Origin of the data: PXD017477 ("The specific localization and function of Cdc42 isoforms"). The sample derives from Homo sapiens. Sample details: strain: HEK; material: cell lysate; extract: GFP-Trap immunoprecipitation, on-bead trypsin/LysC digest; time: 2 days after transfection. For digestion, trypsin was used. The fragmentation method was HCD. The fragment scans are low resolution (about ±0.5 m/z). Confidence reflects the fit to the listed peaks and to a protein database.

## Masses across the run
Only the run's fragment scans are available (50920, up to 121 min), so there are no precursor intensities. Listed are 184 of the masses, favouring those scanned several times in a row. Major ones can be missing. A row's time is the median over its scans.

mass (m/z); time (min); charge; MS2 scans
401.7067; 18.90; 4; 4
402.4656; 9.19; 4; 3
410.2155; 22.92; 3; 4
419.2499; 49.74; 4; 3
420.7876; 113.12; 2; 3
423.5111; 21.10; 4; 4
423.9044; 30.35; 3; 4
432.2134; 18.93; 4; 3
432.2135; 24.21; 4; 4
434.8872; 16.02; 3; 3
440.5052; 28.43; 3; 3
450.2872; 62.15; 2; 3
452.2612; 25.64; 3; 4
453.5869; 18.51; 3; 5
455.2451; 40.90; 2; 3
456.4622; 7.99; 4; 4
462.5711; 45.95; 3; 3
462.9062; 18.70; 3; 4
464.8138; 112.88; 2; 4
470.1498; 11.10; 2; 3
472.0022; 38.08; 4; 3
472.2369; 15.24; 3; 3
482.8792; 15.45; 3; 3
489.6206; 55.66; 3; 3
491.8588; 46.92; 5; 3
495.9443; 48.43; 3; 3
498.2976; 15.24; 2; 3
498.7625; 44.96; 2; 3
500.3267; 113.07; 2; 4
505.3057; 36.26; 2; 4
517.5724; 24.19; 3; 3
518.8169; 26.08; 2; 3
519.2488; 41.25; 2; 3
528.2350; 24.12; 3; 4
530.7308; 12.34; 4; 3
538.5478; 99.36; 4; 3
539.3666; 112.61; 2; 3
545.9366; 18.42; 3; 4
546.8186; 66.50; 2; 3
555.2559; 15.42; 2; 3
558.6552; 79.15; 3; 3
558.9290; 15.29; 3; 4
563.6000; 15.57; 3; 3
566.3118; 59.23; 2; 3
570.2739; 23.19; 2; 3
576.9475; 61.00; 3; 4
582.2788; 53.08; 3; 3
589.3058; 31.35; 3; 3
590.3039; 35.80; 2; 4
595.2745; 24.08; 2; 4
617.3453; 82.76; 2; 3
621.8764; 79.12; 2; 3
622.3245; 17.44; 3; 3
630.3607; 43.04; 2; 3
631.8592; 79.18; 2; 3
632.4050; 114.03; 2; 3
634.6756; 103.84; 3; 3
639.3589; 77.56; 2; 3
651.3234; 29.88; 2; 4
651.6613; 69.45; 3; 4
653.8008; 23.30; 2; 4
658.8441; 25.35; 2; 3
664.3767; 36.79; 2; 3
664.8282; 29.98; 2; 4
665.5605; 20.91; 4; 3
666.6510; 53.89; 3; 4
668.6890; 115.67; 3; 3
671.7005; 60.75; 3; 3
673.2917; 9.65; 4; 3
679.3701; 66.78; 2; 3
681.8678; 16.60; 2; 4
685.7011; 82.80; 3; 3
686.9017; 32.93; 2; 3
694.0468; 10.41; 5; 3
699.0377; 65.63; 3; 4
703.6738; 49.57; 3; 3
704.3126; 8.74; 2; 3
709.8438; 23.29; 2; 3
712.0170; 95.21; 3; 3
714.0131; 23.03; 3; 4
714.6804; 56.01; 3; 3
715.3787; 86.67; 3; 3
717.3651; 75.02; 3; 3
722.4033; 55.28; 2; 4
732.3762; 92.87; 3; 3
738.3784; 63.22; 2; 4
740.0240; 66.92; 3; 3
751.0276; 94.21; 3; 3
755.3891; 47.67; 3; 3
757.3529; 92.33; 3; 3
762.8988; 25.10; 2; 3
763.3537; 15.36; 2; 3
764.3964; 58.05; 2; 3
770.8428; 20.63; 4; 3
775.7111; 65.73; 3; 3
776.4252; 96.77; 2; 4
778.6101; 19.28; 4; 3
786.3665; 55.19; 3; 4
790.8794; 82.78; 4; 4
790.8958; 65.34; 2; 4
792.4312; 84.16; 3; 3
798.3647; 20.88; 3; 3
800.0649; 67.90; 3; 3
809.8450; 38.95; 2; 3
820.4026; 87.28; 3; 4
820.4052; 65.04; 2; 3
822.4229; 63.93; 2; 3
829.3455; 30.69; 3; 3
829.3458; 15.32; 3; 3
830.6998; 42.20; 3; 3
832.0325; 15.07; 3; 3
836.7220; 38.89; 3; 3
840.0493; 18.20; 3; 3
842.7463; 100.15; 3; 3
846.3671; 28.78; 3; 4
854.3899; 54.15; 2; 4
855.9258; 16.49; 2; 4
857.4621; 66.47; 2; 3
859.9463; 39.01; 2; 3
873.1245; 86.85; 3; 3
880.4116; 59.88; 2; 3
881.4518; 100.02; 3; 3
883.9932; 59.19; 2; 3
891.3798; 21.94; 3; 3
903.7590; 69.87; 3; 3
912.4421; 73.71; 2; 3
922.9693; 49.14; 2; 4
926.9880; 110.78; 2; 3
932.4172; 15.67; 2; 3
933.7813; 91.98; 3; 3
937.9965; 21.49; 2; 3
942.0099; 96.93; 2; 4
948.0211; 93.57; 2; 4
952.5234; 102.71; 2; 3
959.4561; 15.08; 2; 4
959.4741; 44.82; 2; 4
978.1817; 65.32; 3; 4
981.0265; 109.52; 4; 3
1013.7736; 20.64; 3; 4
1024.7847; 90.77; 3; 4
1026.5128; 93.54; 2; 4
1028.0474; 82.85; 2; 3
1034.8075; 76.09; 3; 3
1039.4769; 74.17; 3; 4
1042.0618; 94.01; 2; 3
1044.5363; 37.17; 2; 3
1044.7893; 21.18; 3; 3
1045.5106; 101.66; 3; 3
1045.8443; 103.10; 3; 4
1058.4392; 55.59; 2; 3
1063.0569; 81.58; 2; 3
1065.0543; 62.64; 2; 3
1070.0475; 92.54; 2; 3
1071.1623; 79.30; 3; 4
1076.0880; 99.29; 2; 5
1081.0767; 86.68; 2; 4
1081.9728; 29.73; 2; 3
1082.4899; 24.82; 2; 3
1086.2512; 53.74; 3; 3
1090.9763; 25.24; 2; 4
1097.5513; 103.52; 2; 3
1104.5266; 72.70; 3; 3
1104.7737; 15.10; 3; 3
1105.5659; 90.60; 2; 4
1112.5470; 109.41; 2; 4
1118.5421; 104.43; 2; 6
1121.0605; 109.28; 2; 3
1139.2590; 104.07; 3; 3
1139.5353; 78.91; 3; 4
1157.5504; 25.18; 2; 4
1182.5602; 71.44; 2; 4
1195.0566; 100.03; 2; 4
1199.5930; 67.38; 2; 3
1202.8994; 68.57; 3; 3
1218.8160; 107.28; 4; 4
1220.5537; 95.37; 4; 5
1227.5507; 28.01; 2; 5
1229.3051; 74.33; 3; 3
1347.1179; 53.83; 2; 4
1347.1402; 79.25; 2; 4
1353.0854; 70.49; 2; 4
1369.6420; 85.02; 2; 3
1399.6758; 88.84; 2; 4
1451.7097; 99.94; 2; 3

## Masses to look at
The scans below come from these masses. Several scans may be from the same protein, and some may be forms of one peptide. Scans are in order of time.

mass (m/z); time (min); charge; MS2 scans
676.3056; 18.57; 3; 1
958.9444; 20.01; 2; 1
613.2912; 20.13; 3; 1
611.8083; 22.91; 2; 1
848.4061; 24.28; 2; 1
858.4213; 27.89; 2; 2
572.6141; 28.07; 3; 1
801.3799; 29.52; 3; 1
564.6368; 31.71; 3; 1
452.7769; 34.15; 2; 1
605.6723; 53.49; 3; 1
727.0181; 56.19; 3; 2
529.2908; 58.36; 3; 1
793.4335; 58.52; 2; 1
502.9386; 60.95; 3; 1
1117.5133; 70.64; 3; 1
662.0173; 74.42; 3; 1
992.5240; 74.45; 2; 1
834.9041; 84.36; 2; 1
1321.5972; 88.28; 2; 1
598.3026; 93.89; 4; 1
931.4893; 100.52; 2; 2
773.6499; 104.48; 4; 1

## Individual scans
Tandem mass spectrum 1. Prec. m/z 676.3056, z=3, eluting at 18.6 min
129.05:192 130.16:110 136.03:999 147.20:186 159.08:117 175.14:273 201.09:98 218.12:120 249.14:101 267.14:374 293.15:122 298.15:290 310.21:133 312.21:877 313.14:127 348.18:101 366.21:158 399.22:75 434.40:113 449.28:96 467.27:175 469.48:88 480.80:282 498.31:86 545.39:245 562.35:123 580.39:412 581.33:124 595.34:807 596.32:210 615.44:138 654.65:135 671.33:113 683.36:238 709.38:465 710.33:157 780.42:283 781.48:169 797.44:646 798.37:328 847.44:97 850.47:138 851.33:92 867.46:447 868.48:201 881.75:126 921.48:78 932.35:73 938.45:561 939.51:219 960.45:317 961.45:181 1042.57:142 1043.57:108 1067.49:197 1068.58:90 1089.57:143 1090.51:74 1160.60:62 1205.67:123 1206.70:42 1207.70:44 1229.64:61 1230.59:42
Putative IDs:
1) HEVTICNYEASANPADHR (0.90)
Source protein: PITH domain-containing protein 1 (PITHD1, Q9GZP4)
Peak assignments: 136.03: Imm-Y, 175.14: y1, 249.14: b2-H2O, 267.14: b2, 298.15: y5^2+, 312.21: y2, 348.18: b3-H2O, 366.21: b3, 399.22: b7^2+, 434.40: y8^2+, 449.28: b4-H2O, 467.27: b4, 480.80: b8^2+, 498.31: y4, 545.39: b9^2+, 562.35: b5-H2O, 580.39: b5, 581.33: b5 13C, 595.34: y5, 596.32: y5 13C, 615.44: b11-H2O^2+, 683.36: b6, 709.38: y6, 710.33: y6 13C, 780.42: y7, 781.48: y7 13C, 797.44: b7, 798.37: b7 13C, 850.47: y8-NH3, 851.33: y8-NH3 13C, 867.46: y8, 868.48: y8 13C, 921.48: y9-NH3, 938.45: y9, 939.51: y9 13C, 960.45: b8, 961.45: b8 13C, 1067.49: y10, 1068.58: y10 13C, 1089.57: b9, 1090.51: b9 13C, 1160.60: b10, 1229.64: b11-H2O

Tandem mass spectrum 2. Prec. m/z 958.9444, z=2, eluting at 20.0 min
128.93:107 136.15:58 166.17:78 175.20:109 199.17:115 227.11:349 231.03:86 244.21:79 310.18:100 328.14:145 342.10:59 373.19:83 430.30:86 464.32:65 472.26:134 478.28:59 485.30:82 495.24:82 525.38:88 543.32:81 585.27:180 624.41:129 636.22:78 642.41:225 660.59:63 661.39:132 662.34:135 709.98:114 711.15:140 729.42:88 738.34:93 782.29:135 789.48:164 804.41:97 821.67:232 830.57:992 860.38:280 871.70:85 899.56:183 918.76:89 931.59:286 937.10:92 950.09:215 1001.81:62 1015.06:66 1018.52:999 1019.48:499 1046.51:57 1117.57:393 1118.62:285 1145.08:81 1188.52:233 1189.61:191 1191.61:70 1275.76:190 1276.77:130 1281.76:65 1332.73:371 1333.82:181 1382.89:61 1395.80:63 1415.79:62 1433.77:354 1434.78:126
Putative IDs:
1) GAEPETGSAVSAAQCQGPTR (0.90)
Source protein: a variant or close relative of Translation initiation factor eIF2B subunit delta (EIF2B4, Q9UI10)
Peak assignments: 128.93: b2, 175.20: y1, 373.19: y3, 430.30: y4, 585.27: b6, 624.41: b7-H2O, 642.41: b7, 661.39: y6, 729.42: b8, 782.29: b9-H2O or y16^2+, 789.48: y7, 830.57: y17^2+, 860.38: y8, 899.56: b10, 931.59: y9, 950.09: prec-H2O^2+, 1018.52: y10, 1019.48: y10 13C, 1117.57: y11, 1118.62: y11 13C, 1188.52: y12, 1189.61: y12 13C, 1275.76: y13, 1276.77: y13 13C, 1332.73: y14, 1333.82: y14 13C, 1415.79: y15-H2O, 1433.77: y15, 1434.78: y15 13C

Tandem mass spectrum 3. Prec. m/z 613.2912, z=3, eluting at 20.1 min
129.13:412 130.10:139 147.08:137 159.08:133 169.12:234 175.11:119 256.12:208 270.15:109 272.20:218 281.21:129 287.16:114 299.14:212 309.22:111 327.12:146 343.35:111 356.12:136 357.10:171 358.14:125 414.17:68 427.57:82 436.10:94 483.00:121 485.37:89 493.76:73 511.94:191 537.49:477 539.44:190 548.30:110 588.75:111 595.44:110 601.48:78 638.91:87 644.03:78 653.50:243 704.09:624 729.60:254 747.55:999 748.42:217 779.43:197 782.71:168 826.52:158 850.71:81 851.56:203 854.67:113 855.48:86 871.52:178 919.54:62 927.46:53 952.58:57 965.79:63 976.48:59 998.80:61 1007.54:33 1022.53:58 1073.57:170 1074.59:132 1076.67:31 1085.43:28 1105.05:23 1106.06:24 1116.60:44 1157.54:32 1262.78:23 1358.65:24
Putative IDs:
1) EGSASTEVLRTEAEQCK (0.90)
Source protein: U5 small nuclear ribonucleoprotein 200 kDa helicase (SNRNP200, O75643)
Peak assignments: 129.13: y1-H2O, 147.08: y1, 159.08: a2, 169.12: b2-H2O, 256.12: b3-H2O, 327.12: b4-H2O, 414.17: b5-H2O, 436.10: y11^3+, 483.00: y8^2+, 539.44: y9^2+, 588.75: y10^2+, 653.50: y11^2+, 704.09: y12^2+, 747.55: y13^2+, 782.71: y14^2+, 826.52: y15^2+

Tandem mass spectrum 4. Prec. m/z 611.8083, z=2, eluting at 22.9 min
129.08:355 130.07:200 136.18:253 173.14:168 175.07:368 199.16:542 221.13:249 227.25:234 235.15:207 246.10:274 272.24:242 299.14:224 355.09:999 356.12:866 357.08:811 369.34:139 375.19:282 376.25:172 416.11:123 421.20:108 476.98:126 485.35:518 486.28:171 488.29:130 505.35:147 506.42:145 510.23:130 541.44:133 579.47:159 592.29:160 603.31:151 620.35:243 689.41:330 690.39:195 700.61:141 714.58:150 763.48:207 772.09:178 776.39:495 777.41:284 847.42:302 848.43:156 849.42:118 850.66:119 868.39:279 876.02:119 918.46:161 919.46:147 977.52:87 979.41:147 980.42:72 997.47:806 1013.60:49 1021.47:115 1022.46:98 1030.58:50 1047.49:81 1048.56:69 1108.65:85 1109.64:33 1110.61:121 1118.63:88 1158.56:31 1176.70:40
Putative IDs:
1) IQITM(ox)GSTEAR (0.80)
2) IIQTM(ox)GSTEAR (0.15)
Source protein: Bridge-like lipid transfer protein family member 1 (BLTP1, Q2LD37), if the peptide is right
Peak assignments, taking the likeliest candidate: 175.07: y1, 246.10: y2, 355.09: b3, 375.19: y3, 620.35: y6, 868.39: y8, 977.52: b9, 1030.58: b10-H2O

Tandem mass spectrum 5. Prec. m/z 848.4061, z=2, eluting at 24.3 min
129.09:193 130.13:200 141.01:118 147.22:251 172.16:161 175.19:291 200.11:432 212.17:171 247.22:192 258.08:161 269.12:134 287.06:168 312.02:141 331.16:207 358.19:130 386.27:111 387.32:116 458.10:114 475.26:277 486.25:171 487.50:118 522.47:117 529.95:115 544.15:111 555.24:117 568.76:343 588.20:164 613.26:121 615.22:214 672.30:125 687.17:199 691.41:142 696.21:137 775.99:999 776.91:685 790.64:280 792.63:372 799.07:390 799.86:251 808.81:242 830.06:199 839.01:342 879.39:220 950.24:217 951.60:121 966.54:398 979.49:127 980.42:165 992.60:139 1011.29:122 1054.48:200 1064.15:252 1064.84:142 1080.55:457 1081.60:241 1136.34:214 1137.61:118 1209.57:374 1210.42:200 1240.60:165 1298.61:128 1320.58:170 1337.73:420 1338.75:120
Putative IDs:
1) ASAQQENSSTCIGSAIK with an M+1 precursor (0.90)
Source protein: CDKN2A-interacting protein (CDKN2AIP, Q9NXV6)
Peak assignments: 129.09: y1-H2O, 130.13: y1-NH3, 141.01: b2-H2O, 147.22: y1, 212.17: b3-H2O, 331.16: y3, 358.19: b4, 458.10: a5 or y5-NH3, 475.26: y5, 486.25: b5, 588.20: y6, 615.22: b6, 691.41: y7, 792.63: y8, 839.01: prec-H2O^2+, 879.39: y9, 966.54: y10, 1080.55: y11, 1081.60: y11 13C, 1209.57: y12, 1210.42: y12 13C, 1320.58: y13-NH3, 1337.73: y13, 1338.75: y13 13C

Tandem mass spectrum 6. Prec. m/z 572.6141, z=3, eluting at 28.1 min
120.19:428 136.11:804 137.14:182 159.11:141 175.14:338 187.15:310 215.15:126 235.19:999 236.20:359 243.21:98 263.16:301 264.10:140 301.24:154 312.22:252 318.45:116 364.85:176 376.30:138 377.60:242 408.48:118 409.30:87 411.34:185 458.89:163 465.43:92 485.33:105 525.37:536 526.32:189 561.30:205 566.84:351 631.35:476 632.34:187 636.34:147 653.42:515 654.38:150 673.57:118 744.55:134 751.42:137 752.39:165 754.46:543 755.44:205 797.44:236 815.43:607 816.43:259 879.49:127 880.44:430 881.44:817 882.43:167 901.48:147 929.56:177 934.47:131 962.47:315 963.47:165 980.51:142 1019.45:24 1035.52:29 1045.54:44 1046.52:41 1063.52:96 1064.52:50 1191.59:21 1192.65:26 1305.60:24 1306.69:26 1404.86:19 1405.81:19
Putative IDs:
1) MDRDLPSFTQNVHR (0.99)
Source protein: Exportin-6 (XPO6, Q96QU8)
Peak assignments: 120.19: Imm-F, 175.14: y1, 263.16: y4^2+, 301.24: y7^3+, 312.22: y2, 364.85: b6^2+, 408.48: b7^2+, 411.34: y3, 525.37: y4, 526.32: y4 13C, 566.84: prec-H2O^3+, 631.35: b5, 632.34: b5 13C, 636.34: y5-NH3, 653.42: y5, 654.38: y5 13C, 754.46: y6, 755.44: y6 13C, 797.44: b7-H2O, 815.43: b7, 816.43: b7 13C, 901.48: y7, 962.47: b8, 963.47: b8 13C, 1035.52: a9, 1045.54: b9-H2O, 1063.52: b9, 1064.52: b9 13C, 1191.59: b10, 1305.60: b11, 1404.86: b12, 1405.81: b12 13C

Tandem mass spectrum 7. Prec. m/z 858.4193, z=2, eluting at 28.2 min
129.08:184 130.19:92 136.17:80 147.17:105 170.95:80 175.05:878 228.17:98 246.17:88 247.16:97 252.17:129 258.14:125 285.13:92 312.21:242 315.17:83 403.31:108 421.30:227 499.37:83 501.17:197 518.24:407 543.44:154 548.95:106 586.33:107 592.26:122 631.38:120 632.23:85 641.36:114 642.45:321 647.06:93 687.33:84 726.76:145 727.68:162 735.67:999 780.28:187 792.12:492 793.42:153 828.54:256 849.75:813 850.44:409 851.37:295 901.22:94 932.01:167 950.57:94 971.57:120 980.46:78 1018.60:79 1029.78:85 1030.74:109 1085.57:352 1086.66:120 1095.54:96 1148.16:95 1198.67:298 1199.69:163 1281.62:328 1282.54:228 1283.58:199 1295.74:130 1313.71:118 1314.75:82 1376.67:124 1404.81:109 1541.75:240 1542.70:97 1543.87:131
Same neutral mass as scan 6, at another charge and at about the same time. Shared peaks include scan 6's b5, b12, y1 and y2.
Putative IDs:
1) MDRDLPSFTQNVHR (0.99)
Source protein: Exportin-6 (XPO6, Q96QU8)
Peak assignments: 175.05: y1, 247.16: b2, 312.21: y2, 403.31: b3, 501.17: b4-NH3, 518.24: b4, 543.44: y9^2+, 631.38: b5, 735.67: y12^2+, 849.75: prec-H2O^2+, 1085.57: y9, 1086.66: y9 13C, 1198.67: y10, 1199.69: y10 13C, 1313.71: y11, 1314.75: y11 13C, 1376.67: a12, 1404.81: b12, 1541.75: b13, 1542.70: b13 13C

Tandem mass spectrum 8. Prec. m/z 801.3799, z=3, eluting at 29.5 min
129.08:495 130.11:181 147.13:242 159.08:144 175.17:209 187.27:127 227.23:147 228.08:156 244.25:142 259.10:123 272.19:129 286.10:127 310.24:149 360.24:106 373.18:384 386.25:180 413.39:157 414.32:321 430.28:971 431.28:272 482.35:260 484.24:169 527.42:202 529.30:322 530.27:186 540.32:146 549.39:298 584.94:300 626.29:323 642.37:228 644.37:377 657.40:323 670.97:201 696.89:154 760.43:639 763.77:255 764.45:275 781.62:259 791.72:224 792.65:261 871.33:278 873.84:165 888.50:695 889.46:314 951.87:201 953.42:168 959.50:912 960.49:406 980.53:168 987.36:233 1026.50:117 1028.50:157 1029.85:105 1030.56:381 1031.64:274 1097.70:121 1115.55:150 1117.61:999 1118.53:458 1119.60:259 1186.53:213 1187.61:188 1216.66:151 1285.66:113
Putative IDs:
1) EEKGAEPETGSAVSAAQCQVGPTR (0.90)
Source protein: Translation initiation factor eIF2B subunit delta (EIF2B4, Q9UI10)
Peak assignments: 175.17: y1, 187.27: y3^2+, 259.10: b2, 373.18: y3, 430.28: y4, 431.28: y4 13C, 529.30: y5, 584.94: b12-H2O^2+, 626.29: b6-H2O, 644.37: b6 or y13^2+, 657.40: y6, 760.43: y7, 873.84: b18^2+, 888.50: y8, 889.46: y8 13C, 953.42: b9-H2O, 959.50: y9, 960.49: y9 13C, 987.36: b20^2+, 1028.50: b10, 1030.56: y10, 1031.64: y10 13C, 1115.55: b11, 1117.61: y11, 1118.53: y11 13C, 1186.53: b12, 1187.61: b12 13C, 1216.66: y12, 1285.66: b13

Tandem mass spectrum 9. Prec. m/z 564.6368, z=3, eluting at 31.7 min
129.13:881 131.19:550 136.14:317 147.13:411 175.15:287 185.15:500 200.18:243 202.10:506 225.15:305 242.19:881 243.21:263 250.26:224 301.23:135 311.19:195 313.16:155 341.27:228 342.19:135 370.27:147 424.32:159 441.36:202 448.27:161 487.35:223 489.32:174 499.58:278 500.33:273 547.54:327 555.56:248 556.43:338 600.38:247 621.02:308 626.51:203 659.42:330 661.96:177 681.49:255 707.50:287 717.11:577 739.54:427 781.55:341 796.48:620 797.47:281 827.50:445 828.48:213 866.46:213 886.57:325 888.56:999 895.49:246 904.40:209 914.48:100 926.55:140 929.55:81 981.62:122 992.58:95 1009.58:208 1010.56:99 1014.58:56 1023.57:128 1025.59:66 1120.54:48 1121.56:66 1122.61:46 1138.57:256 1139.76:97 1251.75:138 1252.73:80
Putative IDs:
1) IQQAIENVDFSTAKK (0.99)
Source protein: Kinetochore-associated protein 1 (KNTC1, P50748)
Peak assignments: 129.13: y1-H2O, 147.13: y1, 225.15: b2-NH3, 242.19: b2, 341.27: y6^2+, 370.27: b3, 424.32: b4-NH3, 441.36: b4, 448.27: y8^2+, 626.51: y11^2+, 661.96: y12^2+, 681.49: y6, 796.48: y7, 895.49: y8, 992.58: y9-NH3, 1009.58: y9, 1010.56: y9 13C, 1120.54: y10-H2O, 1121.56: y10-NH3, 1122.61: y10-NH3 13C, 1138.57: y10, 1139.76: y10 13C, 1251.75: y11, 1252.73: y11 13C

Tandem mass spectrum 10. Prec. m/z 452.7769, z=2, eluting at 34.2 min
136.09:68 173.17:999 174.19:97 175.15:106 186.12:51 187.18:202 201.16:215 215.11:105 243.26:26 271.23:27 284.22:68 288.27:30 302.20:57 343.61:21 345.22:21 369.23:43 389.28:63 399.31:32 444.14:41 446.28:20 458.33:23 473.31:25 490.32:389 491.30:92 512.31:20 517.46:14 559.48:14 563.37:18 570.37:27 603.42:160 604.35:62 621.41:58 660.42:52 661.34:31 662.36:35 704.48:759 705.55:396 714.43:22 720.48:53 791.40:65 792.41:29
Putative IDs:
1) LSTSGAIKK (0.99)
Source protein: Centrosomal protein of 164 kDa (CEP164, Q9UPV0)
Peak assignments: 173.17: a2, 201.16: b2, 284.22: b3-H2O, 302.20: b3, 389.28: b4, 446.28: b5, 603.42: y6, 604.35: y6 13C, 704.48: y7, 705.55: y7 13C, 791.40: y8, 792.41: y8 13C

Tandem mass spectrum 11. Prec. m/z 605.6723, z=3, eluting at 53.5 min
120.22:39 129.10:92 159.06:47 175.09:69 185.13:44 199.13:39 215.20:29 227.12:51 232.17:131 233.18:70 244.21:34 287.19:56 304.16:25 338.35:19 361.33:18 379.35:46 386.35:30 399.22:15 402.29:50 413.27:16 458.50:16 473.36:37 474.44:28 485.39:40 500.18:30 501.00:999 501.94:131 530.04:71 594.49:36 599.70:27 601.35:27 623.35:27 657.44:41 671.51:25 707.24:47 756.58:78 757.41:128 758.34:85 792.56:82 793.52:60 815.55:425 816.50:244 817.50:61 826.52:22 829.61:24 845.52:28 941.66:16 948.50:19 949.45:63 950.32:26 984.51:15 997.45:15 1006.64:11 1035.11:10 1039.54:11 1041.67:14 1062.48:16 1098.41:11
Putative IDs:
1) FRVVVVDSRPWLEGR (0.99)
Source protein: Translation initiation factor eIF2B subunit delta (EIF2B4, Q9UI10)
Peak assignments: 159.06: Imm-W, 175.09: y1, 215.20: y2-NH3, 232.17: y2, 287.19: b2-NH3, 304.16: b2, 379.35: y6^2+, 485.39: b4-NH3, 501.00: y8^2+, 530.04: b9^2+, 601.35: b5, 657.44: y11^2+, 671.51: b11^2+, 756.58: y13^2+, 757.41: y6, 792.56: b13^2+, 815.55: b7, 816.50: b7 13C

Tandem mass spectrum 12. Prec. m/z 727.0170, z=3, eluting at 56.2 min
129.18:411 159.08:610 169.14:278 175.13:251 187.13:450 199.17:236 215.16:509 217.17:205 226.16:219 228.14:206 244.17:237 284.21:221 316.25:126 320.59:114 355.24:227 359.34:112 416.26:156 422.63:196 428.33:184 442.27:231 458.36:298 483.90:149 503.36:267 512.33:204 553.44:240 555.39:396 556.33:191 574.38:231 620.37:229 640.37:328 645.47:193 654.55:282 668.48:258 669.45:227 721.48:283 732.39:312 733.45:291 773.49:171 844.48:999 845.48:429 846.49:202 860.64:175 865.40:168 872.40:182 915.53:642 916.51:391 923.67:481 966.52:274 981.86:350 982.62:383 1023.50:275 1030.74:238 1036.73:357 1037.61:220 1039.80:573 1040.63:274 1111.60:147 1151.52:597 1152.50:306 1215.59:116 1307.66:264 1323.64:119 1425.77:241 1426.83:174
Putative IDs:
1) (pyro)-QLEEHMNTGQLAGFSHQIR (0.99)
Source protein: Kinetochore-associated protein 1 (KNTC1, P50748)
Peak assignments: 175.13: y1, 416.26: y3, 458.36: y8^2+, 483.90: b8^2+, 503.36: b9-H2O^2+, 512.33: b9^2+, 553.44: y4, 620.37: b5, 640.37: y5, 668.48: b12^2+, 844.48: y7, 845.48: y7 13C, 865.40: b7, 915.53: y8, 916.51: y8 13C, 966.52: b8, 1023.50: b9, 1151.52: b10, 1152.50: b10 13C

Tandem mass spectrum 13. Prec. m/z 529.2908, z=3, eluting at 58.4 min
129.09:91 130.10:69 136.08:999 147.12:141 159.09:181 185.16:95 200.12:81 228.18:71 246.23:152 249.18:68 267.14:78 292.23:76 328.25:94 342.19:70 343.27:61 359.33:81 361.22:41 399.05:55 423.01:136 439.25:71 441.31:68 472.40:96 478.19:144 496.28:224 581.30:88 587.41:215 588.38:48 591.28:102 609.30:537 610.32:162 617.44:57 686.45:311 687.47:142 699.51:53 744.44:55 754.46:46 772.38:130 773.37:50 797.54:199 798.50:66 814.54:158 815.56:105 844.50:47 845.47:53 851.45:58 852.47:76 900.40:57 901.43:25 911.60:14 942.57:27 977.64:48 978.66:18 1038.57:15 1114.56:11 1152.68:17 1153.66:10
Putative IDs:
1) EHGTALYQVDLLVK (0.99)
Source protein: Kinetochore-associated protein 1 (KNTC1, P50748)
Peak assignments: 129.09: y1-H2O, 136.08: Imm-Y, 147.12: y1, 228.18: y2-H2O, 246.23: y2, 267.14: b2, 342.19: y3-NH3, 359.33: y3, 472.40: y4, 478.19: b5-H2O, 496.28: b5, 581.30: y10^2+ or a6, 587.41: y5, 588.38: y5 13C, 591.28: b6-H2O, 609.30: b6, 610.32: b6 13C, 686.45: y6, 687.47: y6 13C, 754.46: b7-H2O, 772.38: b7, 773.37: b7 13C, 797.54: y7-NH3, 798.50: y7-NH3 13C, 814.54: y7, 815.56: y7 13C, 900.40: b8, 901.43: b8 13C, 977.64: y8, 978.66: y8 13C, 1114.56: b10

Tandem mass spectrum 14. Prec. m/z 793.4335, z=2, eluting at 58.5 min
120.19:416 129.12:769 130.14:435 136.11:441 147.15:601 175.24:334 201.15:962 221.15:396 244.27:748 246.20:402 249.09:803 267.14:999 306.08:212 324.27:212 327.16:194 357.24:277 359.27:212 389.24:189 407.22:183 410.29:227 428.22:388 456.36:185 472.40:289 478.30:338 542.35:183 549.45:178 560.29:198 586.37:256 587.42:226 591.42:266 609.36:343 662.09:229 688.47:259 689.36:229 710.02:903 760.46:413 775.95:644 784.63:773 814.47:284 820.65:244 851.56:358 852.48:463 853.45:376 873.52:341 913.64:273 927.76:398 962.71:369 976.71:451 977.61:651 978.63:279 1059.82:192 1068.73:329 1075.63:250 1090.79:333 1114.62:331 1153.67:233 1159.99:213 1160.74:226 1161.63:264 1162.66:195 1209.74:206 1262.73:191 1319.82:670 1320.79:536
The same neutral mass as scan 13, at another charge and at about the same time. Shared peaks include that scan's b10, y1, y2, y3, y4, y5, y7 and y8.
Putative IDs:
1) EHGTALYQVDLLVK (0.99)
Source protein: Kinetochore-associated protein 1 (KNTC1, P50748)
Peak assignments: 129.12: y1-H2O, 136.11: Imm-Y, 147.15: y1, 246.20: y2, 249.09: b2-H2O, 267.14: b2, 306.08: b3-H2O, 324.27: b3, 359.27: y3, 407.22: b4-H2O, 472.40: y4, 478.30: b5-H2O, 587.42: y5, 591.42: b6-H2O, 609.36: b6, 784.63: prec-H2O^2+, 814.47: y7, 977.61: y8, 978.63: y8 13C, 1090.79: y9, 1114.62: b10, 1161.63: y10, 1162.66: y10 13C, 1262.73: y11, 1319.82: y12, 1320.79: y12 13C

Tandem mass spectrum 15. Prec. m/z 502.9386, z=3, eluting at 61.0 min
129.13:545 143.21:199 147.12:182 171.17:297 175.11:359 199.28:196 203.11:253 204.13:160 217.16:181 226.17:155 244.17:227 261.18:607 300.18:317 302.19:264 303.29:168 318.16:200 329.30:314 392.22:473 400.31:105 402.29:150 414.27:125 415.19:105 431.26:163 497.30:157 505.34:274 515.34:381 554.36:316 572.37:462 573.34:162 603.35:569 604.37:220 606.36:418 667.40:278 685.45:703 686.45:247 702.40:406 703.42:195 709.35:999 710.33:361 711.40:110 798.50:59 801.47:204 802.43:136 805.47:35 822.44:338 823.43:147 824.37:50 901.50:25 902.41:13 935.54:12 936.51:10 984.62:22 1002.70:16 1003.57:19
Putative IDs:
1) GLKDGTILCTLMNK (0.90)
Source protein: Calponin-2 (CNN2, Q99439)
Peak assignments: 129.13: y1-H2O, 143.21: a2, 147.12: y1, 171.17: b2, 244.17: y2-NH3, 261.18: y2, 392.22: y3, 414.27: b4, 497.30: prec-H2O^3+, 505.34: y4, 554.36: b6-H2O, 572.37: b6, 573.34: b6 13C, 606.36: y5, 667.40: b7-H2O, 685.45: b7, 686.45: b7 13C, 709.35: y6, 710.33: y6 13C, 798.50: b8, 805.47: y7-NH3, 822.44: y7, 823.43: y7 13C, 901.50: b9, 902.41: b9 13C, 935.54: y8, 984.62: b10-H2O, 1002.70: b10

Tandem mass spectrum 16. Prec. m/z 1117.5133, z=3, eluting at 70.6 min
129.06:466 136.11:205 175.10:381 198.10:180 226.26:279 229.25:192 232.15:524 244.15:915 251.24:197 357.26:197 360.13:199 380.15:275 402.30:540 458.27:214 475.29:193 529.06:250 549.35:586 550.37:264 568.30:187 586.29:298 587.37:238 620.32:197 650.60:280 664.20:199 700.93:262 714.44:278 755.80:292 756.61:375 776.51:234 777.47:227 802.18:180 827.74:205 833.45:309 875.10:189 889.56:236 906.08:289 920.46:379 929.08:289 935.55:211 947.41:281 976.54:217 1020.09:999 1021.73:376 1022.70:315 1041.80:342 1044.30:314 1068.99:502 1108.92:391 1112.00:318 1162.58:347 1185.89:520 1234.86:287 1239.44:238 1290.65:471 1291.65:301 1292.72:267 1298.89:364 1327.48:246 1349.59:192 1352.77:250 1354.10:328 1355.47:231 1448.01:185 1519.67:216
Putative IDs:
1) LGTDKCDNSSMSLQMGYTQGANQSGQVFGLGR (0.90)
Source protein: Calponin-2 (CNN2, Q99439)
Peak assignments: 136.11: Imm-Y, 175.10: y1, 232.15: y2, 244.15: a3, 402.30: y4, 549.35: y5, 550.37: y5 13C, 620.32: b12^2+, 776.51: y7, 833.45: y8, 920.46: y9, 1162.58: y11, 1239.44: b12, 1290.65: y13, 1291.65: y13 13C, 1519.67: y15

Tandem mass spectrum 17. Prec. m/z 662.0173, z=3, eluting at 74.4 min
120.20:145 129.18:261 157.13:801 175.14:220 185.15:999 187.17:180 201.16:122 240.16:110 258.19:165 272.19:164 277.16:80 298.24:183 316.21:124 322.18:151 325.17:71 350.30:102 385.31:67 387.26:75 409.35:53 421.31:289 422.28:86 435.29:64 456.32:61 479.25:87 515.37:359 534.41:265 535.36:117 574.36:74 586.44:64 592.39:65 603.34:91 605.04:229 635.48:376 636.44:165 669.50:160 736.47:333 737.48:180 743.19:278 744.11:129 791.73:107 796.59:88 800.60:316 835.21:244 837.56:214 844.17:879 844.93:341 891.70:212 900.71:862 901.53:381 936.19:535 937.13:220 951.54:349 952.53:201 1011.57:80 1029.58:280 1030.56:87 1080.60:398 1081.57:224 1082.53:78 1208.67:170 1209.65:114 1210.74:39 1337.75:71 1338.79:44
Putative IDs:
1) LALSDFEKENTTTIVFR (0.99)
Source protein: Kinetochore-associated protein 1 (KNTC1, P50748)
Peak assignments: 120.20: Imm-F, 157.13: a2 or y1-H2O, 175.14: y1, 185.15: b2, 298.24: b3, 322.18: y2, 385.31: b4, 421.31: y3, 422.28: y3 13C, 534.41: y4, 535.36: y4 13C, 574.36: b10^2+, 605.04: y10^2+, 635.48: y5, 636.44: y5 13C, 669.50: y11^2+, 736.47: y6, 737.48: y6 13C, 743.19: y12^2+, 800.60: y13^2+, 837.56: y7, 844.17: y14^2+, 891.70: y15-H2O^2+, 900.71: y15^2+, 936.19: y16^2+, 951.54: y8, 952.53: y8 13C, 1080.60: y9, 1081.57: y9 13C, 1208.67: y10, 1209.65: y10 13C, 1337.75: y11, 1338.79: y11 13C

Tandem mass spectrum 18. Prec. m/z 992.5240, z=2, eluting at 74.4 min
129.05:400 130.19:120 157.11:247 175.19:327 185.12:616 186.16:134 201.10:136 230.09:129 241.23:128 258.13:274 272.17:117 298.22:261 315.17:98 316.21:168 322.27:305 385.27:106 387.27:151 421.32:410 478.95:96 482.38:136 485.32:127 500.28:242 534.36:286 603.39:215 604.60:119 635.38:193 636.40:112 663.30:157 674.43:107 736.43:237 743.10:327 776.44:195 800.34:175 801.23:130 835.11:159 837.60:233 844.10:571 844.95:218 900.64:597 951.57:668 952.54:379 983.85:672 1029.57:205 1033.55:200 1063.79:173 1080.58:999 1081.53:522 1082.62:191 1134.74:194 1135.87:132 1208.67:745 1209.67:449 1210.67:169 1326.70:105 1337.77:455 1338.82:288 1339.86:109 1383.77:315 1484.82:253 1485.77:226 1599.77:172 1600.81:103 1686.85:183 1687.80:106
The same neutral mass as scan 17, in a different charge state and at about the same time. Recurring here: scan 17's y8, y9, y10, y11, y12^2+, y13^2+, y14^2+ and y15^2+.
Putative IDs:
1) LALSDFEKENTTTIVFR (0.99)
Source protein: Kinetochore-associated protein 1 (KNTC1, P50748)
Peak assignments: 157.11: a2 or y1-H2O, 175.19: y1, 185.12: b2, 298.22: b3, 322.27: y2, 385.27: b4, 421.32: y3, 482.38: b5-H2O, 500.28: b5, 534.36: y4, 635.38: y5, 736.43: y6, 743.10: y12^2+, 776.44: b7, 800.34: y13^2+, 835.11: y14-H2O^2+, 837.60: y7, 844.10: y14^2+, 900.64: y15^2+, 951.57: y8, 952.54: y8 13C, 983.85: prec-H2O^2+, 1033.55: b9, 1080.58: y9, 1081.53: y9 13C, 1208.67: y10, 1209.67: y10 13C, 1337.77: y11, 1338.82: y11 13C, 1484.82: y12, 1485.77: y12 13C, 1599.77: y13, 1600.81: y13 13C, 1686.85: y14, 1687.80: y14 13C

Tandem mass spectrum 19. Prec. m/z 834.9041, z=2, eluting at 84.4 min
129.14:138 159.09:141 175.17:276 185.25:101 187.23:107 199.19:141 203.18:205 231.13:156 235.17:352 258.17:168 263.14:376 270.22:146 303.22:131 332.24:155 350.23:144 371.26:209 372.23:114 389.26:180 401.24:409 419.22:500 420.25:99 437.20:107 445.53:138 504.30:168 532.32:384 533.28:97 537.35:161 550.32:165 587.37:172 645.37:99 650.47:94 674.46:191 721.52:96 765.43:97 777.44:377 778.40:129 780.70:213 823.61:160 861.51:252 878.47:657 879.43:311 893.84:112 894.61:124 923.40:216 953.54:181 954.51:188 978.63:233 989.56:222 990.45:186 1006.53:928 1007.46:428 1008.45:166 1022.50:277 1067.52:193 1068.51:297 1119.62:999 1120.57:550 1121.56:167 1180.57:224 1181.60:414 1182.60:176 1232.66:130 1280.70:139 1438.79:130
Putative IDs:
1) DFSSIIQTCSGNIQR (0.90)
Source protein: Syntaxin-12 (STX12, Q86Y82)
Peak assignments: 175.17: y1, 235.17: a2, 263.14: b2, 303.22: y2, 332.24: b3-H2O, 350.23: b3, 389.26: y7^2+, 419.22: b4-H2O, 420.25: b4-H2O 13C, 437.20: b4, 532.32: b5-H2O, 533.28: b5-H2O 13C, 550.32: b5, 587.37: y5, 645.37: b6-H2O, 674.46: y6, 777.44: y7, 778.40: y7 13C, 878.47: y8, 879.43: y8 13C, 1006.53: y9, 1007.46: y9 13C, 1119.62: y10, 1120.57: y10 13C, 1232.66: y11

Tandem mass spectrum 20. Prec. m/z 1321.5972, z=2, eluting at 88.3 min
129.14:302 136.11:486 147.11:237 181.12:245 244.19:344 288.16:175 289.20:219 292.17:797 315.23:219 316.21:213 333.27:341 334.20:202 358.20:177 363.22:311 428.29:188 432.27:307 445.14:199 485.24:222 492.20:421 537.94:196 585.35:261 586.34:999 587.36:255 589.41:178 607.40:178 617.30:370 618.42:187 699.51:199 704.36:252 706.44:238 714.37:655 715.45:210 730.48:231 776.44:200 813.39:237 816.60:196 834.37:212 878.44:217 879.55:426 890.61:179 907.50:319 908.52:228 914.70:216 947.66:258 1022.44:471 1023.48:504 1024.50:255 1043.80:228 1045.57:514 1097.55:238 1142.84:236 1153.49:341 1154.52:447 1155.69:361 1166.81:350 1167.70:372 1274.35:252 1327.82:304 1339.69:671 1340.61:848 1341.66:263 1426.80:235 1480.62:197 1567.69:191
Putative IDs:
1) YQAEINDLENLGEMGSGTCGQVWK (0.90)
Source protein: Dual specificity mitogen-activated protein kinase kinase 7 (MAP2K7, O14733)
Peak assignments: 129.14: y1-H2O, 147.11: y1, 292.17: b2, 315.23: y2-H2O, 333.27: y2, 363.22: b3, 432.27: y3, 492.20: b4, 617.30: y5, 618.42: y5 13C, 834.37: b7, 878.44: y8, 1022.44: y10, 1153.49: y11, 1339.69: y13

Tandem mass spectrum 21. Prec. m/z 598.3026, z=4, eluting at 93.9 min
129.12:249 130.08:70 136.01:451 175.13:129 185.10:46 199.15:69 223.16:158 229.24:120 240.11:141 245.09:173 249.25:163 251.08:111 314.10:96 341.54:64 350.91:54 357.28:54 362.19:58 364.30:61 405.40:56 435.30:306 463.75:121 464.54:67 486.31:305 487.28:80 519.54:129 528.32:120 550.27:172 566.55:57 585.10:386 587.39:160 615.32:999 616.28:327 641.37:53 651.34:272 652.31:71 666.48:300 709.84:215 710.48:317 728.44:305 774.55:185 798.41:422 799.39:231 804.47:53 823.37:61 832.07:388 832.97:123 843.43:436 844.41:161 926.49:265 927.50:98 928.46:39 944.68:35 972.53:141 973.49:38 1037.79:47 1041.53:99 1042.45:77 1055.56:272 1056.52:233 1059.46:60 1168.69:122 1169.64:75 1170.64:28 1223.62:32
Putative IDs:
1) SRLEELDESYIEKFTDFLR (0.99)
Source protein: Exportin-6 (XPO6, Q96QU8)
Peak assignments: 136.01: Imm-Y, 175.13: y1, 357.28: b3, 435.30: y3, 463.75: y7^2+, 486.31: b4, 487.28: b4 13C, 528.32: y8^2+, 550.27: y4, 585.10: y9^2+, 615.32: b5, 616.28: b5 13C, 651.34: y5, 652.31: y5 13C, 666.48: y10^2+, 709.84: y11^2+, 728.44: b6, 774.55: y12^2+, 798.41: y6, 799.39: y6 13C, 832.07: y13^2+, 843.43: b7, 844.41: b7 13C, 926.49: y7, 927.50: y7 13C, 972.53: b8, 973.49: b8 13C, 1041.53: b9-H2O, 1055.56: y8, 1059.46: b9, 1168.69: y9, 1169.64: y9 13C

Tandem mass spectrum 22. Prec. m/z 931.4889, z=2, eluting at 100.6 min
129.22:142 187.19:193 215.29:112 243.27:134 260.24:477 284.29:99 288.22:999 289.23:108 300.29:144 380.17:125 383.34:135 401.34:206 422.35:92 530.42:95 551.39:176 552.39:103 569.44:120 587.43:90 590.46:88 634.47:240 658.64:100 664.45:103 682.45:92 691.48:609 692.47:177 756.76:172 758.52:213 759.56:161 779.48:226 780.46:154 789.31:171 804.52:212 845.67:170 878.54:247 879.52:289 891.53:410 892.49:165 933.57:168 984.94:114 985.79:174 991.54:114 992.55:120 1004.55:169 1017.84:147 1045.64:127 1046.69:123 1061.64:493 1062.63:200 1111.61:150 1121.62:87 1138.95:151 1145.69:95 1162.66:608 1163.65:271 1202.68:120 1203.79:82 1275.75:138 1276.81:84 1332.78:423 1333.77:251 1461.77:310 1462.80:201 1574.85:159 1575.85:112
Putative IDs:
1) TWIEGLTGLSIGPDFQK (0.99)
Source protein: Calponin-2 (CNN2, Q99439)
Peak assignments: 260.24: a2, 288.22: b2, 383.34: b3-H2O, 401.34: b3, 422.35: y3, 530.42: b4, 569.44: b5-H2O, 587.43: b5, 634.47: y5, 682.45: b6-H2O, 691.48: y6, 692.47: y6 13C, 804.52: y7, 891.53: y8, 892.49: y8 13C, 1004.55: y9, 1061.64: y10, 1062.63: y10 13C, 1145.69: y11-NH3, 1162.66: y11, 1163.65: y11 13C, 1275.75: y12, 1276.81: y12 13C, 1332.78: y13, 1333.77: y13 13C, 1461.77: y14, 1462.80: y14 13C, 1574.85: y15, 1575.85: y15 13C

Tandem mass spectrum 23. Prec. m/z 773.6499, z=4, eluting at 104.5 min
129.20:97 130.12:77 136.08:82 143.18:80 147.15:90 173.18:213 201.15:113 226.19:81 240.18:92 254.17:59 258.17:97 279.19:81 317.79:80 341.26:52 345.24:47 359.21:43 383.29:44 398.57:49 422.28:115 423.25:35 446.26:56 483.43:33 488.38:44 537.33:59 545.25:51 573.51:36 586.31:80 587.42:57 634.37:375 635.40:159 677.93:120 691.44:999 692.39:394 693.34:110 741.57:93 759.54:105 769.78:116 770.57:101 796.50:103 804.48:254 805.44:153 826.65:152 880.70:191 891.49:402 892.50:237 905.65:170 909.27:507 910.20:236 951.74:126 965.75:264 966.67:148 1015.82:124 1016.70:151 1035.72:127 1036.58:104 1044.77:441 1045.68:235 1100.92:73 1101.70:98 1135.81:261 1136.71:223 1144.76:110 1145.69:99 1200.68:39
Against scan 22, this peptide measures about 1229.61 Da heavier. The peaks in common include that scan's y3, y5, y6, y7 and y8.
Putative IDs:
1) YDPQKEAELRTWIEGLTGLSIGPDFQK (0.99)
Source protein: Calponin-2 (CNN2, Q99439)
Peak assignments: 136.08: Imm-Y, 147.15: y1, 258.17: y2-NH3, 279.19: b2, 317.79: y5^2+, 422.28: y3, 423.25: y3 13C, 446.26: y8^2+, 537.33: y4, 634.37: y5, 635.40: y5 13C, 677.93: b17^3+, 691.44: y6, 692.39: y6 13C, 759.54: b12^2+, 804.48: y7, 805.44: y7 13C, 880.70: b14^2+, 891.49: y8, 892.50: y8 13C, 909.27: b15^2+, 965.75: b16^2+, 1035.72: b18-H2O^2+, 1044.77: b18^2+, 1100.92: b19^2+, 1135.81: b20-H2O^2+, 1144.76: b20^2+

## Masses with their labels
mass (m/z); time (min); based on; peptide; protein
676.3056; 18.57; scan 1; HEVTICNYEASANPADHR; PITHD1
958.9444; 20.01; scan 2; GAEPETGSAVSAAQCQGPTR; a variant or close relative of EIF2B4
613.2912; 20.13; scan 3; EGSASTEVLRTEAEQCK; SNRNP200
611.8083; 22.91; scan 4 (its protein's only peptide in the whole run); IQITM(ox)GSTEAR (uncertain); BLTP1, if the peptide is right (rests on one peptide)
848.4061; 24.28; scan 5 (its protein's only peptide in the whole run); ASAQQENSSTCIGSAIK with an M+1 precursor; CDKN2AIP (rests on one peptide)
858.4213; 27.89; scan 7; MDRDLPSFTQNVHR; XPO6
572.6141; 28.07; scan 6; MDRDLPSFTQNVHR; XPO6
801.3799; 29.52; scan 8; EEKGAEPETGSAVSAAQCQVGPTR; EIF2B4
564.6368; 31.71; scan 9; IQQAIENVDFSTAKK; KNTC1
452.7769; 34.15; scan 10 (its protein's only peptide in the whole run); LSTSGAIKK; CEP164 (rests on one peptide)
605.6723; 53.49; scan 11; FRVVVVDSRPWLEGR; EIF2B4
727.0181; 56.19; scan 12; (pyro)-QLEEHMNTGQLAGFSHQIR; KNTC1
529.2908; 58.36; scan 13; EHGTALYQVDLLVK; KNTC1
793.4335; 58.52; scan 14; EHGTALYQVDLLVK; KNTC1
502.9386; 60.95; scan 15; GLKDGTILCTLMNK; CNN2
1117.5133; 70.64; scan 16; LGTDKCDNSSMSLQMGYTQGANQSGQVFGLGR; CNN2
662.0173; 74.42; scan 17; LALSDFEKENTTTIVFR; KNTC1
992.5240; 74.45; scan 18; LALSDFEKENTTTIVFR; KNTC1
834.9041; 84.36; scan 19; DFSSIIQTCSGNIQR; STX12
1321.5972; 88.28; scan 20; YQAEINDLENLGEMGSGTCGQVWK; MAP2K7
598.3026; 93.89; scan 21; SRLEELDESYIEKFTDFLR; XPO6
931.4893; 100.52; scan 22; TWIEGLTGLSIGPDFQK; CNN2
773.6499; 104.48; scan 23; YDPQKEAELRTWIEGLTGLSIGPDFQK; CNN2

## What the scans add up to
- Scans 2, 8 and 11: 3 peptides of Translation initiation factor eIF2B subunit delta (EIF2B4, Q9UI10) or of its close relatives.
- Scans 6, 7 and 21: 2 peptides of Exportin-6 (XPO6, Q96QU8). These scans cover residues 358-376 and 1090-1103 of its 1125 residues.
- Scans 9, 12, 13, 14, 17 and 18: 4 peptides of Kinetochore-associated protein 1 (KNTC1, P50748). These scans cover residues 25-38, 172-186, 706-722 and 2107-2125 of its 2209 residues.
- Scans 15, 16, 22 and 23: 4 peptides of Calponin-2 (CNN2, Q99439). These scans cover residues 26-66 and 235-266 of its 309 residues.